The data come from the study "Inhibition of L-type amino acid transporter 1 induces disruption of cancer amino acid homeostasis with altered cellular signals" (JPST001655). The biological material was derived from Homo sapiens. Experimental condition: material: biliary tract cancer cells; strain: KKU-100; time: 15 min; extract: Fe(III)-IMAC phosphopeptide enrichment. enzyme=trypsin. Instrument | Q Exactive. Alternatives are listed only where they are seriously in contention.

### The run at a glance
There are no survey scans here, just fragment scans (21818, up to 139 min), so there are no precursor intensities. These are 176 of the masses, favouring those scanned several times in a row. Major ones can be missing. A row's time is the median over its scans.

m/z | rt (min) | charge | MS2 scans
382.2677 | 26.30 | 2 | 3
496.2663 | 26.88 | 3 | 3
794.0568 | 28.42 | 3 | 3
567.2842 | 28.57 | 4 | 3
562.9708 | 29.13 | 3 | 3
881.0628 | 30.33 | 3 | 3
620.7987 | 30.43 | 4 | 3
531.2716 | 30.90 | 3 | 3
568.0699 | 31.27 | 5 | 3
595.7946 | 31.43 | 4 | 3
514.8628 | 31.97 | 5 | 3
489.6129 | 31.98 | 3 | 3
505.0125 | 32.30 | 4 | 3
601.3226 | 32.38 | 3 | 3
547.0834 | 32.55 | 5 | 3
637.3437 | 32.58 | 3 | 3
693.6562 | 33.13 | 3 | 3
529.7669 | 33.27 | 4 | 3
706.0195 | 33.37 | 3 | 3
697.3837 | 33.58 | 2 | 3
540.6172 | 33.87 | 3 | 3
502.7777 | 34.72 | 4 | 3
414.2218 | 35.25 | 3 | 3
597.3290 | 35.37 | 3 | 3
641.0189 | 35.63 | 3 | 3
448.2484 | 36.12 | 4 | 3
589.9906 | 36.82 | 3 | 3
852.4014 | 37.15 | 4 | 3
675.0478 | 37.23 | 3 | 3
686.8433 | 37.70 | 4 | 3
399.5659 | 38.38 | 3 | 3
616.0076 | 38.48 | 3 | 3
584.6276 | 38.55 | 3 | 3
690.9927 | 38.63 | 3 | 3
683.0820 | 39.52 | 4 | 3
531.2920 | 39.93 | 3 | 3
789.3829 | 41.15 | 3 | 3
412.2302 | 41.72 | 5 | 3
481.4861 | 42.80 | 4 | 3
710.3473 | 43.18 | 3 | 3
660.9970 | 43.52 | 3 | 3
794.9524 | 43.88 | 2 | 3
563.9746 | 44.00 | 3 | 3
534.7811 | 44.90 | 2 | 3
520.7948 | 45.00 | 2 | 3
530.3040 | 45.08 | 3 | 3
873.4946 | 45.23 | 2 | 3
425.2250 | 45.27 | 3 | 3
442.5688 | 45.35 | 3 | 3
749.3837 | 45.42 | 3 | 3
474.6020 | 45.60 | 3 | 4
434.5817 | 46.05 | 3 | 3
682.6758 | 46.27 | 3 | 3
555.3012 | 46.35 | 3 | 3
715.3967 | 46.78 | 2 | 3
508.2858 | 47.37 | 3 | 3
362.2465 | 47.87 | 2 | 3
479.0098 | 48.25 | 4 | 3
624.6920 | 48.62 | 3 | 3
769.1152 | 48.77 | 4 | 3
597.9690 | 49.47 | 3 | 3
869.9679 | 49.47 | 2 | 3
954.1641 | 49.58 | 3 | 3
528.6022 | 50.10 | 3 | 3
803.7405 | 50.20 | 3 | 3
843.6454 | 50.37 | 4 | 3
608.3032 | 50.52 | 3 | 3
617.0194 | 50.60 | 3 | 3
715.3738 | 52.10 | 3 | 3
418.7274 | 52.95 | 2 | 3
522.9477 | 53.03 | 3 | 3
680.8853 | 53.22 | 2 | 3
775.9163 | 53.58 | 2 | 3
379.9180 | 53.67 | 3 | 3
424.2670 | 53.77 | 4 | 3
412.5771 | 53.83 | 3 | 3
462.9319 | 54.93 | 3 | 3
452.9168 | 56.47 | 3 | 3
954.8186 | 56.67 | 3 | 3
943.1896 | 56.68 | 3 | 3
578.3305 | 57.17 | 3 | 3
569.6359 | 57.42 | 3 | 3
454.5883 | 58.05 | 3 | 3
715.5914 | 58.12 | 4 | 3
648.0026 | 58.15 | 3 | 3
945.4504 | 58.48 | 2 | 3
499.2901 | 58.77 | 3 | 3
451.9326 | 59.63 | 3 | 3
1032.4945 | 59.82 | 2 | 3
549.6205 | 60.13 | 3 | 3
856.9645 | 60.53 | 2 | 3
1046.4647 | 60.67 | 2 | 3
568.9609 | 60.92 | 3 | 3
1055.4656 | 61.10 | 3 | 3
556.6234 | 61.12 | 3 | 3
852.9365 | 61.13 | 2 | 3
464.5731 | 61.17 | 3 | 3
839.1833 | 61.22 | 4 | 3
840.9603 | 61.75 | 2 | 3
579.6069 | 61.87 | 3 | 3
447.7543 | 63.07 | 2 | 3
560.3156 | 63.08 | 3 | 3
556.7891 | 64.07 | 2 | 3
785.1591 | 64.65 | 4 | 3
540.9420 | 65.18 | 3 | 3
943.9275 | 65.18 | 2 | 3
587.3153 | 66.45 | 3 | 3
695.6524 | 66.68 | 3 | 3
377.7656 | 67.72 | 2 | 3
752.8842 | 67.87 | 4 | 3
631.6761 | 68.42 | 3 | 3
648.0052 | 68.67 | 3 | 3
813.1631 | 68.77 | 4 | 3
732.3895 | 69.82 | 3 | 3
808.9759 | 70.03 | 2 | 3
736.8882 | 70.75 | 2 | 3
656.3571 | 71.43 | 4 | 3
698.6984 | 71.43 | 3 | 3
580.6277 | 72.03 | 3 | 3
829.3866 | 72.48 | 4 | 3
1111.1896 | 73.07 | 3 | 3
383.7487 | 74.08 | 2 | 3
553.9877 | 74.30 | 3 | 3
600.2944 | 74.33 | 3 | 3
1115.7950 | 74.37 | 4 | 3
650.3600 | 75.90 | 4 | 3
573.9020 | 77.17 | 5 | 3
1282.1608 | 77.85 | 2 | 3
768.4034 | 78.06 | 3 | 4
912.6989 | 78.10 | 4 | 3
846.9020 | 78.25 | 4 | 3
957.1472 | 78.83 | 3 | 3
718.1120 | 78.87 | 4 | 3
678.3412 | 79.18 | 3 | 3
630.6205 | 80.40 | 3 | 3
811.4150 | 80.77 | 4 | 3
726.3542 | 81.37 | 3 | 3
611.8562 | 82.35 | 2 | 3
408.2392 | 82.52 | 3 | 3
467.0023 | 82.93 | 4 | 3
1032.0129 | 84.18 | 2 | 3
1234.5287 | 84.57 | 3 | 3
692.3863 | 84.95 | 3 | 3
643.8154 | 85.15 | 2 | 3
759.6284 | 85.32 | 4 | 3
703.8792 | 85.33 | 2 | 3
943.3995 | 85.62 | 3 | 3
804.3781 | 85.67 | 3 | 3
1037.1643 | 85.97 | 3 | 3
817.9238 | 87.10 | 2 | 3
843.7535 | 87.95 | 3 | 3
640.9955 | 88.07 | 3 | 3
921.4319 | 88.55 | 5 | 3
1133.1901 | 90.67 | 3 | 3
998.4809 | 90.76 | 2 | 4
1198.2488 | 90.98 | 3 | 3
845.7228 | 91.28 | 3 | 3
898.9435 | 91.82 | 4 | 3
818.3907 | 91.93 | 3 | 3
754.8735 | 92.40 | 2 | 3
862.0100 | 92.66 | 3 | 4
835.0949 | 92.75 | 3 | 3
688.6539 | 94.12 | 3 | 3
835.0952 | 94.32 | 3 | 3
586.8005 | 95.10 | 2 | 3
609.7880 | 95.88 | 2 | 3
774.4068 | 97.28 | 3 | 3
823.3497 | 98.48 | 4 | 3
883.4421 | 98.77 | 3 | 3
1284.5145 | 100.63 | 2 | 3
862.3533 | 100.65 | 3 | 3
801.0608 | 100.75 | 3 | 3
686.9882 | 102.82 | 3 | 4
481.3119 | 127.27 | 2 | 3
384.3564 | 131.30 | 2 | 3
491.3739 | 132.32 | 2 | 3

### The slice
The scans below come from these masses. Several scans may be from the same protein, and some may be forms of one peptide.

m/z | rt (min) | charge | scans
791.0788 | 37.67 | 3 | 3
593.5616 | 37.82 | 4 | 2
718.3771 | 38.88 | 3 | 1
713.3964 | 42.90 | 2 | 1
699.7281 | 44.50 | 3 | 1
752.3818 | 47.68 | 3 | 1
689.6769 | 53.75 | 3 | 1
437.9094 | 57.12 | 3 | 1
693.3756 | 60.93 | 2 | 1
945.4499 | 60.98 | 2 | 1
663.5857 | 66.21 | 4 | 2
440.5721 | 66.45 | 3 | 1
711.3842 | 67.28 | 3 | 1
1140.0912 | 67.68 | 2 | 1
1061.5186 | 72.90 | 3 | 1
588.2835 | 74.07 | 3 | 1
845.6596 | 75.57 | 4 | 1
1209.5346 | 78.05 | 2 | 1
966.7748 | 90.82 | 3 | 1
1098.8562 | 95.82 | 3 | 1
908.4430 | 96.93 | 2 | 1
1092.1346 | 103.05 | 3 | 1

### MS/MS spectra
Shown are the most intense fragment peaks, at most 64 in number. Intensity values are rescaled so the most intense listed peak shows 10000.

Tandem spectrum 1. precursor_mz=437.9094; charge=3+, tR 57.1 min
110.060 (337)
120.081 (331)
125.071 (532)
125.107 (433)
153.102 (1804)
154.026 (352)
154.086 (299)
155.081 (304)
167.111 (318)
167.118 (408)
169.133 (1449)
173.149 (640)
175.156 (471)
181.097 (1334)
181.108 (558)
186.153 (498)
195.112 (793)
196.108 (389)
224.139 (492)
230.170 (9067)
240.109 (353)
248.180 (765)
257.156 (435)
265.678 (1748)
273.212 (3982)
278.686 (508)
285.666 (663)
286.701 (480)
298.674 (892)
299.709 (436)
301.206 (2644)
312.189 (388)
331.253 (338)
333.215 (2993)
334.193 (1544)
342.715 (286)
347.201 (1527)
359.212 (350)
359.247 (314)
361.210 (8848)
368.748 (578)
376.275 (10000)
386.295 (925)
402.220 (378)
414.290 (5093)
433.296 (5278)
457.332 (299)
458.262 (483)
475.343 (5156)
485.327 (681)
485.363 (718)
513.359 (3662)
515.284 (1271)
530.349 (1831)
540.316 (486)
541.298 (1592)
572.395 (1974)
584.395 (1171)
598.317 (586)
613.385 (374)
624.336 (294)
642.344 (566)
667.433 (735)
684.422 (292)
Rank 1: [TMT6plex]-MPTT[Phospho]PVK[TMT6plex] (tentative, 60%); or [TMT6plex]-MPT[Phospho]TPVK[TMT6plex] (tentative, 40%)
These differ only in where the modification sits.
Assignments, taking the likeliest candidate: y1 (376.275), y2 (475.343), y3 (572.395), y3++ (286.701), b1 (361.210), b2 (458.262), y1-NH3 (359.247), y2-H2O (457.332), b3-H2O (541.298), b4-H3PO4 (642.344), a1 (333.215), whole tag (230.170)

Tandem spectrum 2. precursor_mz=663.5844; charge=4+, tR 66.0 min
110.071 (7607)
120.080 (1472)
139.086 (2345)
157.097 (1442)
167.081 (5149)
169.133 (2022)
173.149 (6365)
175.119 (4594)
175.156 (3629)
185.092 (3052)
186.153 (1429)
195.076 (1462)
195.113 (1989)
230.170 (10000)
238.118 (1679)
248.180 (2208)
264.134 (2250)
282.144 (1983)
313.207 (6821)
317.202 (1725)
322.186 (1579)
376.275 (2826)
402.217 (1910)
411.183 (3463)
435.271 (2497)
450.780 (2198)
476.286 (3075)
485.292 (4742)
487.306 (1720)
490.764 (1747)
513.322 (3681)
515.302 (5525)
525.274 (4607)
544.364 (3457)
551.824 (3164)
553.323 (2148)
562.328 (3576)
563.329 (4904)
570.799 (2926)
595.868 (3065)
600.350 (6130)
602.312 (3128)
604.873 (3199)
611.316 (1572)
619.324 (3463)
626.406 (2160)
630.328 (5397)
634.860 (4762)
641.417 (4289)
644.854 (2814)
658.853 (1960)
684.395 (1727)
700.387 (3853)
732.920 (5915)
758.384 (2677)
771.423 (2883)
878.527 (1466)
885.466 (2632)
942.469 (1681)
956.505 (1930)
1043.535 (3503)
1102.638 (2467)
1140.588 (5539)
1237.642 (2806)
Rank 1: [TMT6plex]-T[Phospho]PK[TMT6plex]DS[Phospho]PGIPPSANAHQLFR (firm, 99%)
Assignments: y1 (175.119), y2 (322.186), y3 (435.271), y4 (563.329), y5 (700.387), y6 (771.423), y7 (885.466), y8 (956.505), y9 (1043.535), y10 (1140.588), y10++ (570.799), y11 (1237.642), y11++ (619.324), b1 (411.183), b4++ (490.764), b5-H3PO4++ (525.274), b7-H3PO4++ (602.312), b8-H3PO4++ (658.853), internal-PPS-H2O (264.134), internal-PPS (282.144), Imm-H (110.071), Imm-F (120.080), whole tag (230.170)

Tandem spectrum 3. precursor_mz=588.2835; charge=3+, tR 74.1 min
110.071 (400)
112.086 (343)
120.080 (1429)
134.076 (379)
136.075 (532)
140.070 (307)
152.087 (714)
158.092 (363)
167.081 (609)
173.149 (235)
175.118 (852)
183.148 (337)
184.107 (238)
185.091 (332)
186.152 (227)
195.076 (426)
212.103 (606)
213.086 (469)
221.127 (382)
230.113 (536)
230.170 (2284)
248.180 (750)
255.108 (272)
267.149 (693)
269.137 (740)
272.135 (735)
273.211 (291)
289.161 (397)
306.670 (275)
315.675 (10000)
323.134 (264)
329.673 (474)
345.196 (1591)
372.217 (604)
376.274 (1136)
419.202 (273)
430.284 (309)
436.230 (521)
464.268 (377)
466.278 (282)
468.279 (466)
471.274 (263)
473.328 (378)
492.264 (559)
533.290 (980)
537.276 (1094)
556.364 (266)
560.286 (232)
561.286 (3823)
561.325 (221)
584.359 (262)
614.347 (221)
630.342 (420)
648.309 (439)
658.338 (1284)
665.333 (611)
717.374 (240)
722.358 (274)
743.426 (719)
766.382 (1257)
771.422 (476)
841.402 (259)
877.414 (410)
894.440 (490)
Rank 1: [TMT6plex]-DFS[Phospho]PLQTQTFNR (firm, 99%)
Assignments: y1 (175.118), y2 (289.161), y3 (436.230), y4 (537.276), y5 (665.333), y6 (766.382), y7 (894.440), b1 (345.196), b2 (492.264), y1-NH3 (158.092), y2-NH3 (272.135), y3-NH3 (419.202), y5-NH3 (648.309), y7-NH3 (877.414), b3-H3PO4 (561.286), b4-H3PO4 (658.338), b5-H3PO4 (771.422), a2 (464.268), Imm-R-NH3 (112.086), Imm-F (120.080), whole tag (230.170)

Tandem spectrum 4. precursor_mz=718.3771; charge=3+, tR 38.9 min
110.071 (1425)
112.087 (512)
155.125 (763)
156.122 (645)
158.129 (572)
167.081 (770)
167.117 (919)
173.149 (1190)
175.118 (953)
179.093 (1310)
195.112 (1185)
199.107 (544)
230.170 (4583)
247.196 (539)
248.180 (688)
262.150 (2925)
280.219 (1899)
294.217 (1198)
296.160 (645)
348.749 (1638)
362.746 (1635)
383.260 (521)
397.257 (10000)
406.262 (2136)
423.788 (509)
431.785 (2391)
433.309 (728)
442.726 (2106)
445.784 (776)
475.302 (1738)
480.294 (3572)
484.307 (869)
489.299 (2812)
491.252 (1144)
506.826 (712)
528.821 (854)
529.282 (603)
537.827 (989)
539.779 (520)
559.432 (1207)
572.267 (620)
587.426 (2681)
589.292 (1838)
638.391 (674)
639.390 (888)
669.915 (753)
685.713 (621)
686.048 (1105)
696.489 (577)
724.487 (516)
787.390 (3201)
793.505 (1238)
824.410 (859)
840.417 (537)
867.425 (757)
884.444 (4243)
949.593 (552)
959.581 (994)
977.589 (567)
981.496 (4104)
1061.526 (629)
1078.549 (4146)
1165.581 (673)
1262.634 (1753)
Rank 1: [TMT6plex]-K[TMT6plex]HS[Phospho]PSPPPPTPTESR (firm, 99%)
Assignments: y1 (175.118), y2 (262.150), y5 (589.292), y7 (787.390), y8 (884.444), y8++ (442.726), y9 (981.496), y9++ (491.252), y10 (1078.549), y10++ (539.779), y11 (1165.581), y12 (1262.634), b1 (587.426), b1++ (294.217), b2 (724.487), b2++ (362.746), y5-NH3 (572.267), y8-NH3 (867.425), y10-NH3 (1061.526), b3-H3PO4 (793.505), b3-H3PO4++ (397.257), b4-H3PO4++ (445.784), b5-H3PO4 (977.589), b5-H3PO4++ (489.299), b5-H2O++ (529.282), b6-H3PO4++ (537.827), a1 (559.432), a2 (696.489), p-H3PO4+++ (685.713), internal-PP-CO (167.117), internal-PP (195.112), internal-PT (199.107), internal-PPT (296.160), Imm-H (110.071), Imm-R-NH3 (112.087), whole tag (230.170), p-H3PO4+++ isotope (686.048)

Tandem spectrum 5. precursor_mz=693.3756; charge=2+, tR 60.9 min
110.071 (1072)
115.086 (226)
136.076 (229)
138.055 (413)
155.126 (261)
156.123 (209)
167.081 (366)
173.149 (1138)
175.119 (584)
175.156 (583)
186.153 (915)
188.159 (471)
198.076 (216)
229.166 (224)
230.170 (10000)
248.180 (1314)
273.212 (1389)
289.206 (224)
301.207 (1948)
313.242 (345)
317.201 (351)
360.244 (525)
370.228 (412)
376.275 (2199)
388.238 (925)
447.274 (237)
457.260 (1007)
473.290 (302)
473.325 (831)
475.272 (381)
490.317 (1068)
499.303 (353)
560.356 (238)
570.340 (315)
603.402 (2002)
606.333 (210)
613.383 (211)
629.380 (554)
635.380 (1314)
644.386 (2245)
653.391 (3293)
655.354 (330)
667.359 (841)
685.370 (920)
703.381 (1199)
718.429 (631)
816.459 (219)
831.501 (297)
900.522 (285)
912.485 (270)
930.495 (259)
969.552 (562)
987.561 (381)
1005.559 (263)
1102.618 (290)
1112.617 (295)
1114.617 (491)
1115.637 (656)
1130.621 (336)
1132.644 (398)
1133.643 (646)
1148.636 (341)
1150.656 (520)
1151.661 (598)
Rank 1: [TMT6plex]-ASS[Phospho]LDLNK[TMT6plex] (good, 95%)
Assignments: y1 (376.275), y2 (490.317), y3 (603.402), y4 (718.429), b1 (301.207), b2 (388.238), y2-NH3 (473.290), y7-H3PO4 (987.561), b2-H2O (370.228), b3-H3PO4 (457.260), b4-H3PO4 (570.340), b5-H3PO4 (685.370), a1 (273.212), a2 (360.244), p-H3PO4++ (644.386), whole tag (230.170)

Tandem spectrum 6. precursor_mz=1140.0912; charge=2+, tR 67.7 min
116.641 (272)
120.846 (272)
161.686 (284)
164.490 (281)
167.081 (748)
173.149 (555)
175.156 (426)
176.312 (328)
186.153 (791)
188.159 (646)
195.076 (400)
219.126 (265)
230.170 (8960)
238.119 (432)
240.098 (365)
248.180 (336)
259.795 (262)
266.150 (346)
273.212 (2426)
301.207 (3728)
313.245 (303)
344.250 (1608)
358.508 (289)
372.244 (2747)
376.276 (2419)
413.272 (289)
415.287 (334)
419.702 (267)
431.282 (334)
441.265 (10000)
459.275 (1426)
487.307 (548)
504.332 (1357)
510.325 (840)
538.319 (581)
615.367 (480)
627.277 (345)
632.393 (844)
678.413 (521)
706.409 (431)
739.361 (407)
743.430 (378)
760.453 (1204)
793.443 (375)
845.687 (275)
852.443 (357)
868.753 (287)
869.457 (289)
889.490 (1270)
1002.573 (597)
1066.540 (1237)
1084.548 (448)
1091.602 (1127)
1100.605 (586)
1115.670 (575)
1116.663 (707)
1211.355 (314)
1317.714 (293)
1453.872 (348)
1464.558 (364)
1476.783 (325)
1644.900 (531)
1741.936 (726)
Rank 1: [TMT6plex]-AAS[Phospho]PPASASDLIEQQQK[TMT6plex] (fair, 70%); or [TMT6plex]-AASPPAS[Phospho]ASDLIEQQQK[TMT6plex] (speculative, 25%)
These differ only in where the modification sits.
Assignments, taking the likeliest candidate: y1 (376.276), y2 (504.332), y3 (632.393), y4 (760.453), y5 (889.490), y6 (1002.573), y7 (1115.670), y9 (1317.714), b1 (301.207), b2 (372.244), y2-NH3 (487.307), y3-NH3 (615.367), y4-NH3 (743.430), b3-H3PO4 (441.265), b4-H3PO4 (538.319), b6-H3PO4 (706.409), b7-H3PO4 (793.443), b10-H3PO4 (1066.540), a1 (273.212), a2 (344.250), internal-PPA (266.150), whole tag (230.170)

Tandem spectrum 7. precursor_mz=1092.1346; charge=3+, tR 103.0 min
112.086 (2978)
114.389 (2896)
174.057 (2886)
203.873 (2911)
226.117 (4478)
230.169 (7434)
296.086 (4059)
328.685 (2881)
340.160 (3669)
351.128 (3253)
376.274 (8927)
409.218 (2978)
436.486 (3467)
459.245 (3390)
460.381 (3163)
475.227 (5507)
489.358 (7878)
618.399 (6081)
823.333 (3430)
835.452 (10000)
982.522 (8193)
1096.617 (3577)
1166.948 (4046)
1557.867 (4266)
Rank 1: [Acetyl]-MEDSM[Oxidation]DMDMS[Phospho]PLRPQNYLFGC[Carbamidomethyl]ELK[TMT6plex] (tentative, 45%); or [Acetyl]-MEDS[Phospho]M[Oxidation]DMDMSPLRPQNYLFGC[Carbamidomethyl]ELK[TMT6plex] (speculative, 15%); or [Acetyl]-MEDS[Phospho]MDM[Oxidation]DMSPLRPQNYLFGC[Carbamidomethyl]ELK[TMT6plex] (speculative, 10%); or [Acetyl]-MEDS[Phospho]MDMDM[Oxidation]SPLRPQNYLFGC[Carbamidomethyl]ELK[TMT6plex] (speculative, 10%); or other (speculative, 20%)
These differ only in where the modification sits.
Assignments, taking the likeliest candidate: y1 (376.274), y2 (489.358), y3 (618.399), y5 (835.452), y6 (982.522), b1 (174.057), internal-PQ (226.117), internal-PQN (340.160), Imm-R-NH3 (112.086), whole tag (230.169)

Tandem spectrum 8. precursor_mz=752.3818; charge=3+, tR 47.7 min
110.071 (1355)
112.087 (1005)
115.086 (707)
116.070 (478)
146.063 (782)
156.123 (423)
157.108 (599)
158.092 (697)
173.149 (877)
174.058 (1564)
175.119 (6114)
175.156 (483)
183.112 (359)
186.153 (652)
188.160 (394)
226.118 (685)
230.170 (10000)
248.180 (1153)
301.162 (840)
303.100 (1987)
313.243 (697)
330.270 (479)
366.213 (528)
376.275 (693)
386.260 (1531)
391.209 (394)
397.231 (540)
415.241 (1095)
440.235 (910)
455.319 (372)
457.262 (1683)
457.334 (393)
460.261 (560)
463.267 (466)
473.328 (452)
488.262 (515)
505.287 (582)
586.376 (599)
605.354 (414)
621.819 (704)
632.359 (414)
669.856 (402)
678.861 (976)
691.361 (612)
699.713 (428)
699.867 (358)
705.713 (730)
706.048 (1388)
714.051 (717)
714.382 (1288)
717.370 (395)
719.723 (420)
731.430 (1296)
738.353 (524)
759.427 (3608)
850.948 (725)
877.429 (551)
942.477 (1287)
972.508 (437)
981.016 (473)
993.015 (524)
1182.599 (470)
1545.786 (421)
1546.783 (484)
Rank 1: [Acetyl]-MEVK[TMT6plex]PPPGRPQPDS[Phospho]GRR (good, 90%)
Assignments: y1 (175.119), b1 (174.058), b2 (303.100), b4 (759.427), b9++ (632.359), b13++ (850.948), y1-H2O (157.108), y1-NH3 (158.092), y4-H3PO4 (457.262), y13-H3PO4++ (699.867), a1 (146.063), a4 (731.430), p-H3PO4+++ (719.723), internal-PPPGR (505.287), internal-EVK[TMT6plex] (586.376), Imm-R-NH3 (112.087), whole tag (230.170)

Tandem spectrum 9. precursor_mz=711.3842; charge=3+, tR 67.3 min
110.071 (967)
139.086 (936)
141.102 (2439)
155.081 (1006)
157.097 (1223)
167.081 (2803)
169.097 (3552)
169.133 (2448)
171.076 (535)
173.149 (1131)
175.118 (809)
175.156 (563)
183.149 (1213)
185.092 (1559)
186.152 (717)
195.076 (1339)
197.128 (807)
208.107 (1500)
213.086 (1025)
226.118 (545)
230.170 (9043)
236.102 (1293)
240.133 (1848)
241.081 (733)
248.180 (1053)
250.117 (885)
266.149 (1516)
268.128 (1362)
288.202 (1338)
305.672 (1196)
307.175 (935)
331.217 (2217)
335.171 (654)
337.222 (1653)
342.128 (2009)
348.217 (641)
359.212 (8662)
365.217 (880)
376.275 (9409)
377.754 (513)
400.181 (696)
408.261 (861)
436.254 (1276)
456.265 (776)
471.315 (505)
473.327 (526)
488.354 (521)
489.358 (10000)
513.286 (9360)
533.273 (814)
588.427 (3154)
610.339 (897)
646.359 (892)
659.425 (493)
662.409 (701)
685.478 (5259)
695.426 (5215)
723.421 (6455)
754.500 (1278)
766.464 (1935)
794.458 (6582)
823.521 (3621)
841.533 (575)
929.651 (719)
Rank 1: [TMT6plex]-EPGPIAPSTNSS[Phospho]PVLK[TMT6plex] (good, 95%)
Assignments: y1 (376.275), y2 (489.358), y3 (588.427), y4 (685.478), b1 (359.212), b2 (456.265), b3 (513.286), b4 (610.339), b5 (723.421), b6 (794.458), y5-H3PO4 (754.500), y5-H3PO4++ (377.754), y6-H3PO4 (841.533), a1 (331.217), a5 (695.426), a6 (766.464), internal-AP-CO (141.102), internal-PG (155.081), internal-PS-CO (157.097), internal-PS-H2O (167.081), internal-AP (169.097), internal-PV-CO (169.133), internal-PS (185.092), internal-PV (197.128), internal-PGPI (365.217), internal-PSTN (400.181), internal-PGPIA (436.254), whole tag (230.170)

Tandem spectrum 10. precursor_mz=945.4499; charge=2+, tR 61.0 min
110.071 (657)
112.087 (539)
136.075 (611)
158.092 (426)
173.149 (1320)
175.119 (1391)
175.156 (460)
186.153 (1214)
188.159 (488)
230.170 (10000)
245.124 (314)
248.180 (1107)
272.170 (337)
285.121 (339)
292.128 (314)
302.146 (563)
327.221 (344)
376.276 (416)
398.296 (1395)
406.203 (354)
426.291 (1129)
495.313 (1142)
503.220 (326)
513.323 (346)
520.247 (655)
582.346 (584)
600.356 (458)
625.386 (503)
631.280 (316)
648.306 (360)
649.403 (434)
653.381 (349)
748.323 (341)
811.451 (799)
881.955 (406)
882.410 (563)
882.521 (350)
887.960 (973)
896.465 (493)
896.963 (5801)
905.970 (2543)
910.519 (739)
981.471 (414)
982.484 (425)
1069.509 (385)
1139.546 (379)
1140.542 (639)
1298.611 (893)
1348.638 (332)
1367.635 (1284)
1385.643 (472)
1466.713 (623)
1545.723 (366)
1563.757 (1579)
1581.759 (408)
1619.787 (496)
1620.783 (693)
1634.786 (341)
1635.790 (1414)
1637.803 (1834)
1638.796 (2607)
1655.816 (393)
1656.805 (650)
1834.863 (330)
Rank 1: [TMT6plex]-PVSS[Phospho]AASVYAGAGGSGSR (tentative, 60%); or [TMT6plex]-PVSSAAS[Phospho]VYAGAGGSGSR (speculative, 20%); or [TMT6plex]-PVS[Phospho]SAASVYAGAGGSGSR (speculative, 15%)
These differ only in where the modification sits.
Assignments, taking the likeliest candidate: y1 (175.119), y4 (406.203), y6 (520.247), y8 (648.306), y10 (882.410), y11 (981.471), y13 (1139.546), b1 (327.221), b2 (426.291), b3 (513.323), y1-NH3 (158.092), y2-NH3 (245.124), y3-NH3 (302.146), y6-NH3 (503.220), y8-NH3 (631.280), b3-H2O (495.313), b4-H3PO4 (582.346), b5-H3PO4 (653.381), b7-H3PO4 (811.451), b8-H3PO4 (910.519), a2 (398.296), p-H3PO4++ (896.465), internal-YAG (292.128), Imm-R-NH3 (112.087), Imm-Y (136.075), whole tag (230.170)

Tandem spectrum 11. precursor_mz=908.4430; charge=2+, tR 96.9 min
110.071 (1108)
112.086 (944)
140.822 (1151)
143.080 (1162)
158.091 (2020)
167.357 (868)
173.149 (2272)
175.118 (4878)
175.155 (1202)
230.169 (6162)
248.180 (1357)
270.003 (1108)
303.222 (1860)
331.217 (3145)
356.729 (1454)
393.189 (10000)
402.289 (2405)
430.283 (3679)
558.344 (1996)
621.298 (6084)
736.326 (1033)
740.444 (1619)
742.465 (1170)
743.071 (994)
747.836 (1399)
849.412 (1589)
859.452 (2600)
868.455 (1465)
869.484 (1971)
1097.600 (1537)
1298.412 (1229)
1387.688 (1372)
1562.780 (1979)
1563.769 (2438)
Rank 1: [TMT6plex]-TVQS[Phospho]LEIDLDSMR (firm, 99%)
Assignments: y1 (175.118), y3 (393.189), y5 (621.298), y6 (736.326), y7 (849.412), b1 (331.217), b2 (430.283), b3 (558.344), y1-NH3 (158.091), y12-H3PO4 (1387.688), b5-H3PO4 (740.444), b6-H3PO4 (869.484), b8-H3PO4 (1097.600), a1 (303.222), a2 (402.289), p-H3PO4++ (859.452), Imm-R-NH3 (112.086), whole tag (230.169)

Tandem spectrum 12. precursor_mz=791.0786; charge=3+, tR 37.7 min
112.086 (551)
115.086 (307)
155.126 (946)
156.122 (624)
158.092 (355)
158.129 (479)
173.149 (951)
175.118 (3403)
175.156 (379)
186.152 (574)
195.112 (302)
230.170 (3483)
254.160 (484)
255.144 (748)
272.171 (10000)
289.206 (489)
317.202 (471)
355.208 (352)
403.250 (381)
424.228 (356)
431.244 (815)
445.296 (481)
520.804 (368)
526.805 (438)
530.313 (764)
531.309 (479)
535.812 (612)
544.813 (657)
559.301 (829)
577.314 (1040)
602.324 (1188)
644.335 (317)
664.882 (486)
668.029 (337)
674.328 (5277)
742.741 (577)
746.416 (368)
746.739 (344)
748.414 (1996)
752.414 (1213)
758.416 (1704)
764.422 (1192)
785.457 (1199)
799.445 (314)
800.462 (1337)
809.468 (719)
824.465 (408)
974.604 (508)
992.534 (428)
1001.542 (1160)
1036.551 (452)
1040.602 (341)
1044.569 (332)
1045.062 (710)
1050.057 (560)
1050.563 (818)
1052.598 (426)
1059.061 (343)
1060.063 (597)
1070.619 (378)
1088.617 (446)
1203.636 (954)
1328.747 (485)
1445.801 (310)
Rank 1: [TMT6plex]-SNQNGK[TMT6plex]DS[Phospho]K[TMT6plex]PSSTPR picked at isotope +1 (speculative, 35%); or [TMT6plex]-SNQNGK[TMT6plex]DSK[TMT6plex]PSST[Phospho]PR picked at isotope +1 (speculative, 20%); or other (tentative, 45%)
These differ only in where the modification sits.
Assignments, taking the likeliest candidate: y1 (175.118), y2 (272.171), y6 (644.335), b1 (317.202), b2 (431.244), b3 (559.301), y1-NH3 (158.092), y2-H2O (254.160), y2-NH3 (255.144), y3-H2O (355.208), y11-H3PO4++ (800.462), a1 (289.206), a2 (403.250), a3 (531.309), internal-GK[TMT6plex]D (530.313), Imm-R-NH3 (112.086), whole tag (230.170)

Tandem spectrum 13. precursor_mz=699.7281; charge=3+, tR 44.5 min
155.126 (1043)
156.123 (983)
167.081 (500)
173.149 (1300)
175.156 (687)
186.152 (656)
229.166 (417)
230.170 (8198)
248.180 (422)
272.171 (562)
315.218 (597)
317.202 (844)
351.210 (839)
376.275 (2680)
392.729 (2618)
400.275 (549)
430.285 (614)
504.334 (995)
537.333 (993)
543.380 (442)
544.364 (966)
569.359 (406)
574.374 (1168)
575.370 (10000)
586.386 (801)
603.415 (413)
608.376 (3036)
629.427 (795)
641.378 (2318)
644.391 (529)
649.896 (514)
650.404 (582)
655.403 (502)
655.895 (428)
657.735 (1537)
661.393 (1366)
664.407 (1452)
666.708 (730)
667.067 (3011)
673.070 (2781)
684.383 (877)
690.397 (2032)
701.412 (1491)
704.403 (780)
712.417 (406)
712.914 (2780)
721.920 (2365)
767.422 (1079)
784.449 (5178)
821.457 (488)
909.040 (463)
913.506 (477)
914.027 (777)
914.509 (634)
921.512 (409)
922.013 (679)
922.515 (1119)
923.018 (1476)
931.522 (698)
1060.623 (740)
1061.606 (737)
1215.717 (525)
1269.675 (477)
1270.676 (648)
Rank 1: [TMT6plex]-SIRDT[Phospho]PAK[TMT6plex]N[Deamidated]AQK[TMT6plex] (good, 90%)
Assignments: y1 (376.275), y2 (504.334), y3 (575.370), y4 (690.397), y7++ (608.376), b1 (317.202), b2 (430.285), b3 (586.386), b4 (701.412), b4++ (351.210), y8-H3PO4++ (649.896), b3-NH3 (569.359), b4-NH3 (684.383), b5-H3PO4 (784.449), b5-H3PO4++ (392.729), b8-H3PO4++ (655.403), b9-H3PO4++ (712.914), p-H3PO4+++ (667.067), internal-PAK[TMT6plex]N[Deamidated] (641.378), internal-PAK[TMT6plex]N[Deamidated]A (712.417), whole tag (230.170)

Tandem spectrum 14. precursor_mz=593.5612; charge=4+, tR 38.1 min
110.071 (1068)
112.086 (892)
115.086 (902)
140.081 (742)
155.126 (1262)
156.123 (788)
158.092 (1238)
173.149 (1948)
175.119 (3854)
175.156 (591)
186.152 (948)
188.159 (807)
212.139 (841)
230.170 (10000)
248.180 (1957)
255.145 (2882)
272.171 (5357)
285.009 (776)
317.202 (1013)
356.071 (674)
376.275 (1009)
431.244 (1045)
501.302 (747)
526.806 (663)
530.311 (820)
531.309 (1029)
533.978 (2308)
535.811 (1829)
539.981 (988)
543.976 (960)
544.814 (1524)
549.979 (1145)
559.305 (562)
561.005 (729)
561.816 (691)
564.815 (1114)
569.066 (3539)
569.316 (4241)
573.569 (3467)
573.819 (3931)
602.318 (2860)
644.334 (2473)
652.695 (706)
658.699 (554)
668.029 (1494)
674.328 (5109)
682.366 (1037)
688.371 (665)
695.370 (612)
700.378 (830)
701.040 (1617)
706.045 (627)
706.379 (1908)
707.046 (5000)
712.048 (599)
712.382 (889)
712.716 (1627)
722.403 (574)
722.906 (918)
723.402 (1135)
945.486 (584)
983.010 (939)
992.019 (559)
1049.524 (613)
Rank 1: [TMT6plex]-SNQN[Deamidated]GK[TMT6plex]DS[Phospho]K[TMT6plex]PSSTPR (good, 85%); or other (speculative, 15%)
Assignments: y1 (175.119), y2 (272.171), y6 (644.334), y7++ (501.302), b1 (317.202), b2 (431.244), b3 (559.305), b4 (674.328), b7++ (602.318), y1-NH3 (158.092), y2-NH3 (255.145), a3 (531.309), p-H3PO4++++ (569.066), internal-N[Deamidated]GK[TMT6plex] (530.311), Imm-R-NH3 (112.086), whole tag (230.170), p-H3PO4++++ isotope (569.316)

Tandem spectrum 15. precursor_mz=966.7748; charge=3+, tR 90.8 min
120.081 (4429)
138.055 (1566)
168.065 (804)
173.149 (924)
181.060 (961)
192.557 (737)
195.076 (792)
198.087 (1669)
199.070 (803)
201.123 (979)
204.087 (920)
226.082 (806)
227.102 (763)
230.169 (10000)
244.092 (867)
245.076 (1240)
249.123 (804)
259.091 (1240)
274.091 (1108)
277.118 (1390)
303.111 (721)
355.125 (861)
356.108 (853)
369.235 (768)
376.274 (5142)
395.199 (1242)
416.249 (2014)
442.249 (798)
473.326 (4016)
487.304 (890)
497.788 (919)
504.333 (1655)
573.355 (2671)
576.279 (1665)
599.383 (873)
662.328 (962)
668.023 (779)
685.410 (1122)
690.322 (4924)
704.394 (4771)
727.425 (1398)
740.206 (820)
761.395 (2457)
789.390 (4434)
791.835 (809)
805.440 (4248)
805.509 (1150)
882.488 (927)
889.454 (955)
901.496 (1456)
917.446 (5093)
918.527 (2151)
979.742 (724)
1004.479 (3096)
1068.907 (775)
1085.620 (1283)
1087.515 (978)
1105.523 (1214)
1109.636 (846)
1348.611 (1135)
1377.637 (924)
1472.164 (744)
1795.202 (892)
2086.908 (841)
Rank 1: [TMT6plex]-WC[Carbamidomethyl]NVQSTQDEFEELTMS[Phospho]QK[TMT6plex] (firm, 99%)
Assignments: y1 (376.274), y2 (504.333), b1 (416.249), b2 (576.279), b3 (690.322), b4 (789.390), b5 (917.446), b6 (1004.479), b7 (1105.523), b9 (1348.611), y2-NH3 (487.304), y3-H3PO4 (573.355), y4-H3PO4 (704.394), y5-H3PO4 (805.440), y6-H3PO4 (918.527), b7-H2O (1087.515), a3 (662.328), a4 (761.395), a5 (889.454), internal-QD (244.092), internal-DE (245.076), internal-EF-CO (249.123), internal-EE (259.091), internal-EF (277.118), Imm-F (120.081), whole tag (230.169)

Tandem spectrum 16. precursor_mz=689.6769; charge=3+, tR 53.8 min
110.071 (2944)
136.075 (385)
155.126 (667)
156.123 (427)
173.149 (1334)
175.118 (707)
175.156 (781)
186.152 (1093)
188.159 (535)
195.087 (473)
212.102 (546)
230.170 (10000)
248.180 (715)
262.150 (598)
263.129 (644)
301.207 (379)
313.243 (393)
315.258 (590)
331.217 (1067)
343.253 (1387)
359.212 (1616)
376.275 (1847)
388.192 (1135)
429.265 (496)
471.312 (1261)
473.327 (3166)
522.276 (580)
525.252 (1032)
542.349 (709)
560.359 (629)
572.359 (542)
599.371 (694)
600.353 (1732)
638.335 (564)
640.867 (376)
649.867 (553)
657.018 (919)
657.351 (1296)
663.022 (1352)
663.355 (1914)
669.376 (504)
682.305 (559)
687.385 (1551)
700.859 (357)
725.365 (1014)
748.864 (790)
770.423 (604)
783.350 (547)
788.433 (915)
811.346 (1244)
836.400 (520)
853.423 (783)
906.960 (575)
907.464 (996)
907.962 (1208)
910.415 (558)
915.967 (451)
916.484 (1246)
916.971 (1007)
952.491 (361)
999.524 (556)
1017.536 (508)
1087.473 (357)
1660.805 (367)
Rank 1: [TMT6plex]-LQESTQTVQSLHGS[Phospho]SR (good, 95%); or [TMT6plex]-LQESTQTVQSLHGSS[Phospho]R (speculative, 5%)
These differ only in where the modification sits.
Assignments, taking the likeliest candidate: y1 (175.118), y2 (262.150), b1 (343.253), b2 (471.312), b3 (600.353), b4 (687.385), b5 (788.433), b6 (916.484), b7 (1017.536), y4-H3PO4 (388.192), y5-H3PO4 (525.252), y5-H3PO4++ (263.129), y6-H3PO4 (638.335), y7-H3PO4 (725.365), y8-H3PO4 (853.423), y9-H3PO4 (952.491), y12-NH3++ (682.305), b4-H2O (669.376), b5-H2O (770.423), b7-H2O (999.524), a1 (315.258), a3 (572.359), p-H3PO4+++ (657.018), Imm-H (110.071), whole tag (230.170), p-H3PO4+++ isotope (657.351)

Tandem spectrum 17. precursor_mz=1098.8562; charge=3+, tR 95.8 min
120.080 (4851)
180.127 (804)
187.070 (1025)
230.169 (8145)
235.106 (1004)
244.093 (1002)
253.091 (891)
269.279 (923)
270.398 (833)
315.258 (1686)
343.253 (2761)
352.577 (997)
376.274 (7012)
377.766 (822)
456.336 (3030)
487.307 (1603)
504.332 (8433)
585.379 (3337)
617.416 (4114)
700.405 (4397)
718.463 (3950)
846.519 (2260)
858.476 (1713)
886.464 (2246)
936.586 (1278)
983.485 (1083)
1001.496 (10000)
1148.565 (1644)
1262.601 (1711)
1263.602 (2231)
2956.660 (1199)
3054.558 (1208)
Rank 1: [TMT6plex]-LLEDGEDFNLGDALDS[Phospho]SNSM[Oxidation]QTIQK[TMT6plex] (speculative, 35%); or [TMT6plex]-LLEDGEDFNLGDALDSS[Phospho]NSM[Oxidation]QTIQK[TMT6plex] (speculative, 30%); or [TMT6plex]-LLEDGEDFNLGDALDSSNS[Phospho]M[Oxidation]QTIQK[TMT6plex] (speculative, 30%)
These differ only in where the modification sits.
Assignments, taking the likeliest candidate: y1 (376.274), y2 (504.332), y3 (617.416), y4 (718.463), y5 (846.519), b1 (343.253), b2 (456.336), b3 (585.379), b4 (700.405), b6 (886.464), b7 (1001.496), b8 (1148.565), b9 (1262.601), y1-NH3++ (180.127), y2-NH3 (487.307), b7-H2O (983.485), a1 (315.258), a6 (858.476), internal-GE (187.070), internal-GDA (244.093), Imm-F (120.080), whole tag (230.169), b9 isotope (1263.602)

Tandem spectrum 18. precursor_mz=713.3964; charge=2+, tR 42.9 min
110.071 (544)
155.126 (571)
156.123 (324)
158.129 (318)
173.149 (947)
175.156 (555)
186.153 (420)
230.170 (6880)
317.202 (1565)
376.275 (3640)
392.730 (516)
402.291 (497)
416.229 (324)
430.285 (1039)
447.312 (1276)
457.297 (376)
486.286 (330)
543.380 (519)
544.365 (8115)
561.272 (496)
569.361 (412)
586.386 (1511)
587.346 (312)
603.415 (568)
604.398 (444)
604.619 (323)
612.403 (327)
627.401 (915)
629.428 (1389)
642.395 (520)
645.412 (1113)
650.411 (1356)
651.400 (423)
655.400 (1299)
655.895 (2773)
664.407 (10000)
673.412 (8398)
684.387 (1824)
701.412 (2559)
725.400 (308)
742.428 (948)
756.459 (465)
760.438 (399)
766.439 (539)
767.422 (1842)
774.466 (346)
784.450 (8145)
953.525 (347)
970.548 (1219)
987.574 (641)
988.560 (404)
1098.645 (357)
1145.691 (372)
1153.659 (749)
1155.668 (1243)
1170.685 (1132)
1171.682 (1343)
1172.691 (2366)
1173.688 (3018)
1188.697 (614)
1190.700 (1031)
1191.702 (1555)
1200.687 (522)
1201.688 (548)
Against scan 13, the neutral mass is about 671.38 Da lighter. Shared peaks include scan 13's b1, b2, b3, b4 and y1.
Rank 1: [TMT6plex]-SIRDT[Phospho]PAK[TMT6plex] (firm, 99%)
Assignments: y1 (376.275), y2 (447.312), y3 (544.365), b1 (317.202), b2 (430.285), b3 (586.386), b4 (701.412), y4-H3PO4 (627.401), y5-H3PO4 (742.428), b3-NH3 (569.361), b4-NH3 (684.387), b5-H3PO4 (784.450), b5-H3PO4++ (392.730), a2 (402.291), p-H3PO4++ (664.407), whole tag (230.170)

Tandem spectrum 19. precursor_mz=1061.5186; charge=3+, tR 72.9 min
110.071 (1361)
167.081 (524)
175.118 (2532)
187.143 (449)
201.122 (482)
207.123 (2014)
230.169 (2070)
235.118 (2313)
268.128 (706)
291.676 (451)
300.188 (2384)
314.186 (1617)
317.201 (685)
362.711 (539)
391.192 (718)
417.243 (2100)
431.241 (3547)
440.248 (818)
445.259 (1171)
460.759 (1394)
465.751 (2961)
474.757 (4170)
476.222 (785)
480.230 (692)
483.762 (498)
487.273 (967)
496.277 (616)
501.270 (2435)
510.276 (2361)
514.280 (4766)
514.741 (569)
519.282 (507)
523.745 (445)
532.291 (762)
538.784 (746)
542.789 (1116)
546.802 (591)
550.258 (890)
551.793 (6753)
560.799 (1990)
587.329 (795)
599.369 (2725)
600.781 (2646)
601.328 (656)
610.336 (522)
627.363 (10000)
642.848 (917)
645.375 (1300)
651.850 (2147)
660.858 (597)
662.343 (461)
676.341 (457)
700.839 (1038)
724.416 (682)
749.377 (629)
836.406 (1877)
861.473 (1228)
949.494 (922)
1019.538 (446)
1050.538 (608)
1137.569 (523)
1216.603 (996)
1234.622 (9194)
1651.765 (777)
Rank 1: [TMT6plex]-SQS[Phospho]LPHSATVTLGGTSDPSTLSSSALSER (fair, 80%); or [TMT6plex]-SQSLPHS[Phospho]ATVTLGGTSDPSTLSSSALSER (speculative, 15%)
These differ only in where the modification sits.
Assignments, taking the likeliest candidate: y1 (175.118), y3 (391.192), y6 (662.343), y7 (749.377), y8 (836.406), y9 (949.494), y10 (1050.538), y11 (1137.569), y12 (1234.622), y17 (1651.765), b1 (317.201), b2 (445.259), b6++ (480.230), b7++ (523.745), y12-H2O (1216.603), b3-H3PO4 (514.280), b4-H3PO4 (627.363), b5-H3PO4 (724.416), b6-H3PO4 (861.473), b6-H3PO4++ (431.241), b7-H3PO4++ (474.757), b7-H2O++ (514.741), b8-H3PO4 (1019.538), b8-H3PO4++ (510.276), b8-H2O++ (550.258), b9-H3PO4++ (560.799), b9-H2O++ (600.781), b10-H3PO4++ (610.336), b11-H3PO4++ (660.858), b11-H2O++ (700.839), internal-TV (201.122), internal-PH-CO (207.123), internal-PH (235.118), Imm-H (110.071), whole tag (230.169)

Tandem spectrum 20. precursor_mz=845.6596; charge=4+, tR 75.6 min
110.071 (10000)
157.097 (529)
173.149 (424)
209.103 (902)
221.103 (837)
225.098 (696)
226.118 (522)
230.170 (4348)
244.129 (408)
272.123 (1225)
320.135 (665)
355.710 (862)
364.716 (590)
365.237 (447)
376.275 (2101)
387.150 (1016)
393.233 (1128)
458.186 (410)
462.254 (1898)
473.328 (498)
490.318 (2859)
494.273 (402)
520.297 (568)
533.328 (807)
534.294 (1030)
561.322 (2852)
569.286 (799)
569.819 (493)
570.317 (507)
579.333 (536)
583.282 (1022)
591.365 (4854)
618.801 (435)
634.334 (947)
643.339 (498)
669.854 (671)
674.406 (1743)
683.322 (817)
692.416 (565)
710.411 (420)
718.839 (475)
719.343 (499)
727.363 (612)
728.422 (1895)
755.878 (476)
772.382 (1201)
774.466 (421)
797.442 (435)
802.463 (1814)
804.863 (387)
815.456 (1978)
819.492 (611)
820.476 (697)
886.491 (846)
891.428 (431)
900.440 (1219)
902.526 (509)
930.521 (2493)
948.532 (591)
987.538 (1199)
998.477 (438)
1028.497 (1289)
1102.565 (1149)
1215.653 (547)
Rank 1: [TMT6plex]-YS[Phospho]VLQQHAEAN[Deamidated]GVDGVDALDTASHTNK[TMT6plex] (good, 90%)
Assignments: y1 (376.275), y2 (490.318), y3 (591.365), y4 (728.422), y4++ (364.716), y5 (815.456), y6 (886.491), y7 (987.538), y7++ (494.273), y8 (1102.565), y9 (1215.653), b1 (393.233), b4 (772.382), b5 (900.440), b6 (1028.497), b7++ (583.282), b8++ (618.801), b9++ (683.322), b10++ (718.839), b12++ (804.863), y4-H2O (710.411), y4-H2O++ (355.710), y5-H2O (797.442), b2-H3PO4 (462.254), b3-H3PO4 (561.322), b4-H3PO4 (674.406), b5-H3PO4 (802.463), b6-H3PO4 (930.521), b7-H3PO4++ (534.294), b9-H3PO4++ (634.334), b10-H3PO4++ (669.854), b11-H3PO4++ (727.363), b12-H3PO4++ (755.878), b15-H3PO4++ (891.428), b17-H3PO4++ (998.477), a1 (365.237), internal-GV (157.097), internal-HA (209.103), internal-SH (225.098), internal-AEA (272.123), internal-AEAN[Deamidated] (387.150), Imm-H (110.071), whole tag (230.170), b10++ isotope (719.343)

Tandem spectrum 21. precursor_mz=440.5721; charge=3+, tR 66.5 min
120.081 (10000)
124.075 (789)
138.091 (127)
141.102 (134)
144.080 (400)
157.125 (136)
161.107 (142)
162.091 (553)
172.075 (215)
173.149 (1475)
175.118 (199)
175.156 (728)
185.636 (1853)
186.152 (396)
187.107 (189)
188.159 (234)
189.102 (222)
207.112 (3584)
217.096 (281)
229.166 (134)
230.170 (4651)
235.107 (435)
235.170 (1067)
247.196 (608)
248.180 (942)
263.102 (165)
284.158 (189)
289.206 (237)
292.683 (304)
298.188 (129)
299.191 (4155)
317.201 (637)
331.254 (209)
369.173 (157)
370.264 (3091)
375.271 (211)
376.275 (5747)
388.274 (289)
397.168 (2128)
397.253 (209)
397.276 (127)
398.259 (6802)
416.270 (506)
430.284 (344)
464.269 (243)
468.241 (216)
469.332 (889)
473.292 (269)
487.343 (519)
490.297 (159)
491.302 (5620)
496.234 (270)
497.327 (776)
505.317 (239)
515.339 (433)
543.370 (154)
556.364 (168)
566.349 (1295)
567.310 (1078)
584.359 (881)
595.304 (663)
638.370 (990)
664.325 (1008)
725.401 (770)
Rank 1: [TMT6plex]-S[Phospho]VVSFDK[TMT6plex] (firm, 99%)
Assignments: y1 (376.275), y2 (491.302), y3 (638.370), y4 (725.401), b1 (397.168), b2 (496.234), b3 (595.304), y2-H2O (473.292), b2-H3PO4 (398.259), b3-H3PO4 (497.327), b4-H3PO4 (584.359), b4-H2O (664.325), a1 (369.173), a2 (468.241), a3 (567.310), internal-VS (187.107), internal-SF-CO (207.112), internal-SF-H2O (217.096), internal-SF (235.107), internal-FD (263.102), Imm-F (120.081), whole tag (230.170)

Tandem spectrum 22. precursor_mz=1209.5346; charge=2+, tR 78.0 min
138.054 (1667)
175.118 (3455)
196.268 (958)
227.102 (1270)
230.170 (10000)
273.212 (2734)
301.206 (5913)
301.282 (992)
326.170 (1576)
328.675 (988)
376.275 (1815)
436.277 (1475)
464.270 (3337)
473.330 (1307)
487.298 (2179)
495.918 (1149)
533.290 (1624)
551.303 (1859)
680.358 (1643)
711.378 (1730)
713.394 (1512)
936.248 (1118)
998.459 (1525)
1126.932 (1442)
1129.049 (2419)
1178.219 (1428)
Rank 1: [TMT6plex]-AYSFC[Carbamidomethyl]GT[Phospho]VEYM[Oxidation]APEVVNR (tentative, 40%); or [TMT6plex]-AYS[Phospho]FC[Carbamidomethyl]GTVEYM[Oxidation]APEVVNR (speculative, 35%); or [TMT6plex]-AYSFC[Carbamidomethyl]GTVEY[Phospho]M[Oxidation]APEVVNR (speculative, 15%)
These differ only in where the modification sits.
Assignments, taking the likeliest candidate: y1 (175.118), y4 (487.298), y6 (713.394), b1 (301.206), b2 (464.270), b3 (551.303), b3-H2O (533.290), b4-H2O (680.358), b7-H3PO4 (998.459), a1 (273.212), a2 (436.277), internal-PE (227.102), internal-PEV (326.170), whole tag (230.170)

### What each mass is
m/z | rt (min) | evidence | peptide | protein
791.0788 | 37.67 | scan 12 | [TMT6plex]-SNQNGK[TMT6plex]DS[Phospho]K[TMT6plex]PSSTPR picked at isotope +1 (only a guess) | NPM1, if the peptide is right
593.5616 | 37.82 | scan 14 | [TMT6plex]-SNQN[Deamidated]GK[TMT6plex]DS[Phospho]K[TMT6plex]PSSTPR | NPM1
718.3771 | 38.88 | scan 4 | [TMT6plex]-K[TMT6plex]HS[Phospho]PSPPPPTPTESR | SMARCC1
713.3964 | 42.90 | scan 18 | [TMT6plex]-SIRDT[Phospho]PAK[TMT6plex] | NPM1
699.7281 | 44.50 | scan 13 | [TMT6plex]-SIRDT[Phospho]PAK[TMT6plex]N[Deamidated]AQK[TMT6plex] | NPM1
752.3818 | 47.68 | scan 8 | [Acetyl]-MEVK[TMT6plex]PPPGRPQPDS[Phospho]GRR | HNRNPA3
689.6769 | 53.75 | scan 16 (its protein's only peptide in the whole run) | [TMT6plex]-LQESTQTVQSLHGS[Phospho]SR (site uncertain) | CDC42BPB (rests on one peptide)
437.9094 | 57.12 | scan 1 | [TMT6plex]-MPTT[Phospho]PVK[TMT6plex] (site uncertain) | TBC1D22A
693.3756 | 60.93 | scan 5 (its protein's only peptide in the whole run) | [TMT6plex]-ASS[Phospho]LDLNK[TMT6plex] | REPS2 (rests on one peptide)
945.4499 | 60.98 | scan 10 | [TMT6plex]-PVSS[Phospho]AASVYAGAGGSGSR (site uncertain) | KRT18 (or a close relative)
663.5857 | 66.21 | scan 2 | [TMT6plex]-T[Phospho]PK[TMT6plex]DS[Phospho]PGIPPSANAHQLFR | RPS6KA3
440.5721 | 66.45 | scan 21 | [TMT6plex]-S[Phospho]VVSFDK[TMT6plex] | SAFB
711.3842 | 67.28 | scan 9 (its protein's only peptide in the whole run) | [TMT6plex]-EPGPIAPSTNSS[Phospho]PVLK[TMT6plex] | ESPL1 (rests on one peptide)
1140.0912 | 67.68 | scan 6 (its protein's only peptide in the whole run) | [TMT6plex]-AAS[Phospho]PPASASDLIEQQQK[TMT6plex] (site uncertain) | STRIP1 (rests on one peptide)
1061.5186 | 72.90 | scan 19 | [TMT6plex]-SQS[Phospho]LPHSATVTLGGTSDPSTLSSSALSER (site uncertain) | TBC1D22A
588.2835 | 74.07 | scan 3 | [TMT6plex]-DFS[Phospho]PLQTQTFNR | ARHGAP11A
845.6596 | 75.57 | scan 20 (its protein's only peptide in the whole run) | [TMT6plex]-YS[Phospho]VLQQHAEAN[Deamidated]GVDGVDALDTASHTNK[TMT6plex] | SORT1 (rests on one peptide)
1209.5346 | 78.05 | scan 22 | [TMT6plex]-AYSFC[Carbamidomethyl]GT[Phospho]VEYM[Oxidation]APEVVNR (site uncertain) | RPS6KA3 (or a close relative)
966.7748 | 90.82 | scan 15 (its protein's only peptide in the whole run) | [TMT6plex]-WC[Carbamidomethyl]NVQSTQDEFEELTMS[Phospho]QK[TMT6plex] | DCK (rests on one peptide)
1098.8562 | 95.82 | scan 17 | [TMT6plex]-LLEDGEDFNLGDALDS[Phospho]SNSM[Oxidation]QTIQK[TMT6plex] (site uncertain) | KRT18 (or a close relative)
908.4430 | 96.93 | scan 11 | [TMT6plex]-TVQS[Phospho]LEIDLDSMR | KRT18 (or a close relative)
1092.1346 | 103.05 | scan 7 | [Acetyl]-MEDSM[Oxidation]DMDMS[Phospho]PLRPQNYLFGC[Carbamidomethyl]ELK[TMT6plex] (site uncertain) | NPM1

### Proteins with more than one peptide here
- Scans 1 and 19: 2 peptides of TBC1 domain family member 22A (TBC1D22A, Q8WUA7). These scans cover residues 48-54 and 165-193 of its 517 residues.
- Scans 2 and 22: 2 peptides of Ribosomal protein S6 kinase alpha-3 (RPS6KA3, P51812). These scans cover residues 225-242 and 365-383 of its 740 residues. 1 of the peptides could also come from a close relative.
- Scans 7, 13, 14 and 18: 4 peptides of Nucleophosmin (NPM1, P06748). These scans cover residues 1-24 and 195-221 of its 294 residues. Scan 12 may belong here too.
- Scans 10, 11 and 17: 3 peptides of Keratin, type I cytoskeletal 18 (KRT18, P05783). These scans cover residues 28-45, 302-314 and 383-407 of its 430 residues.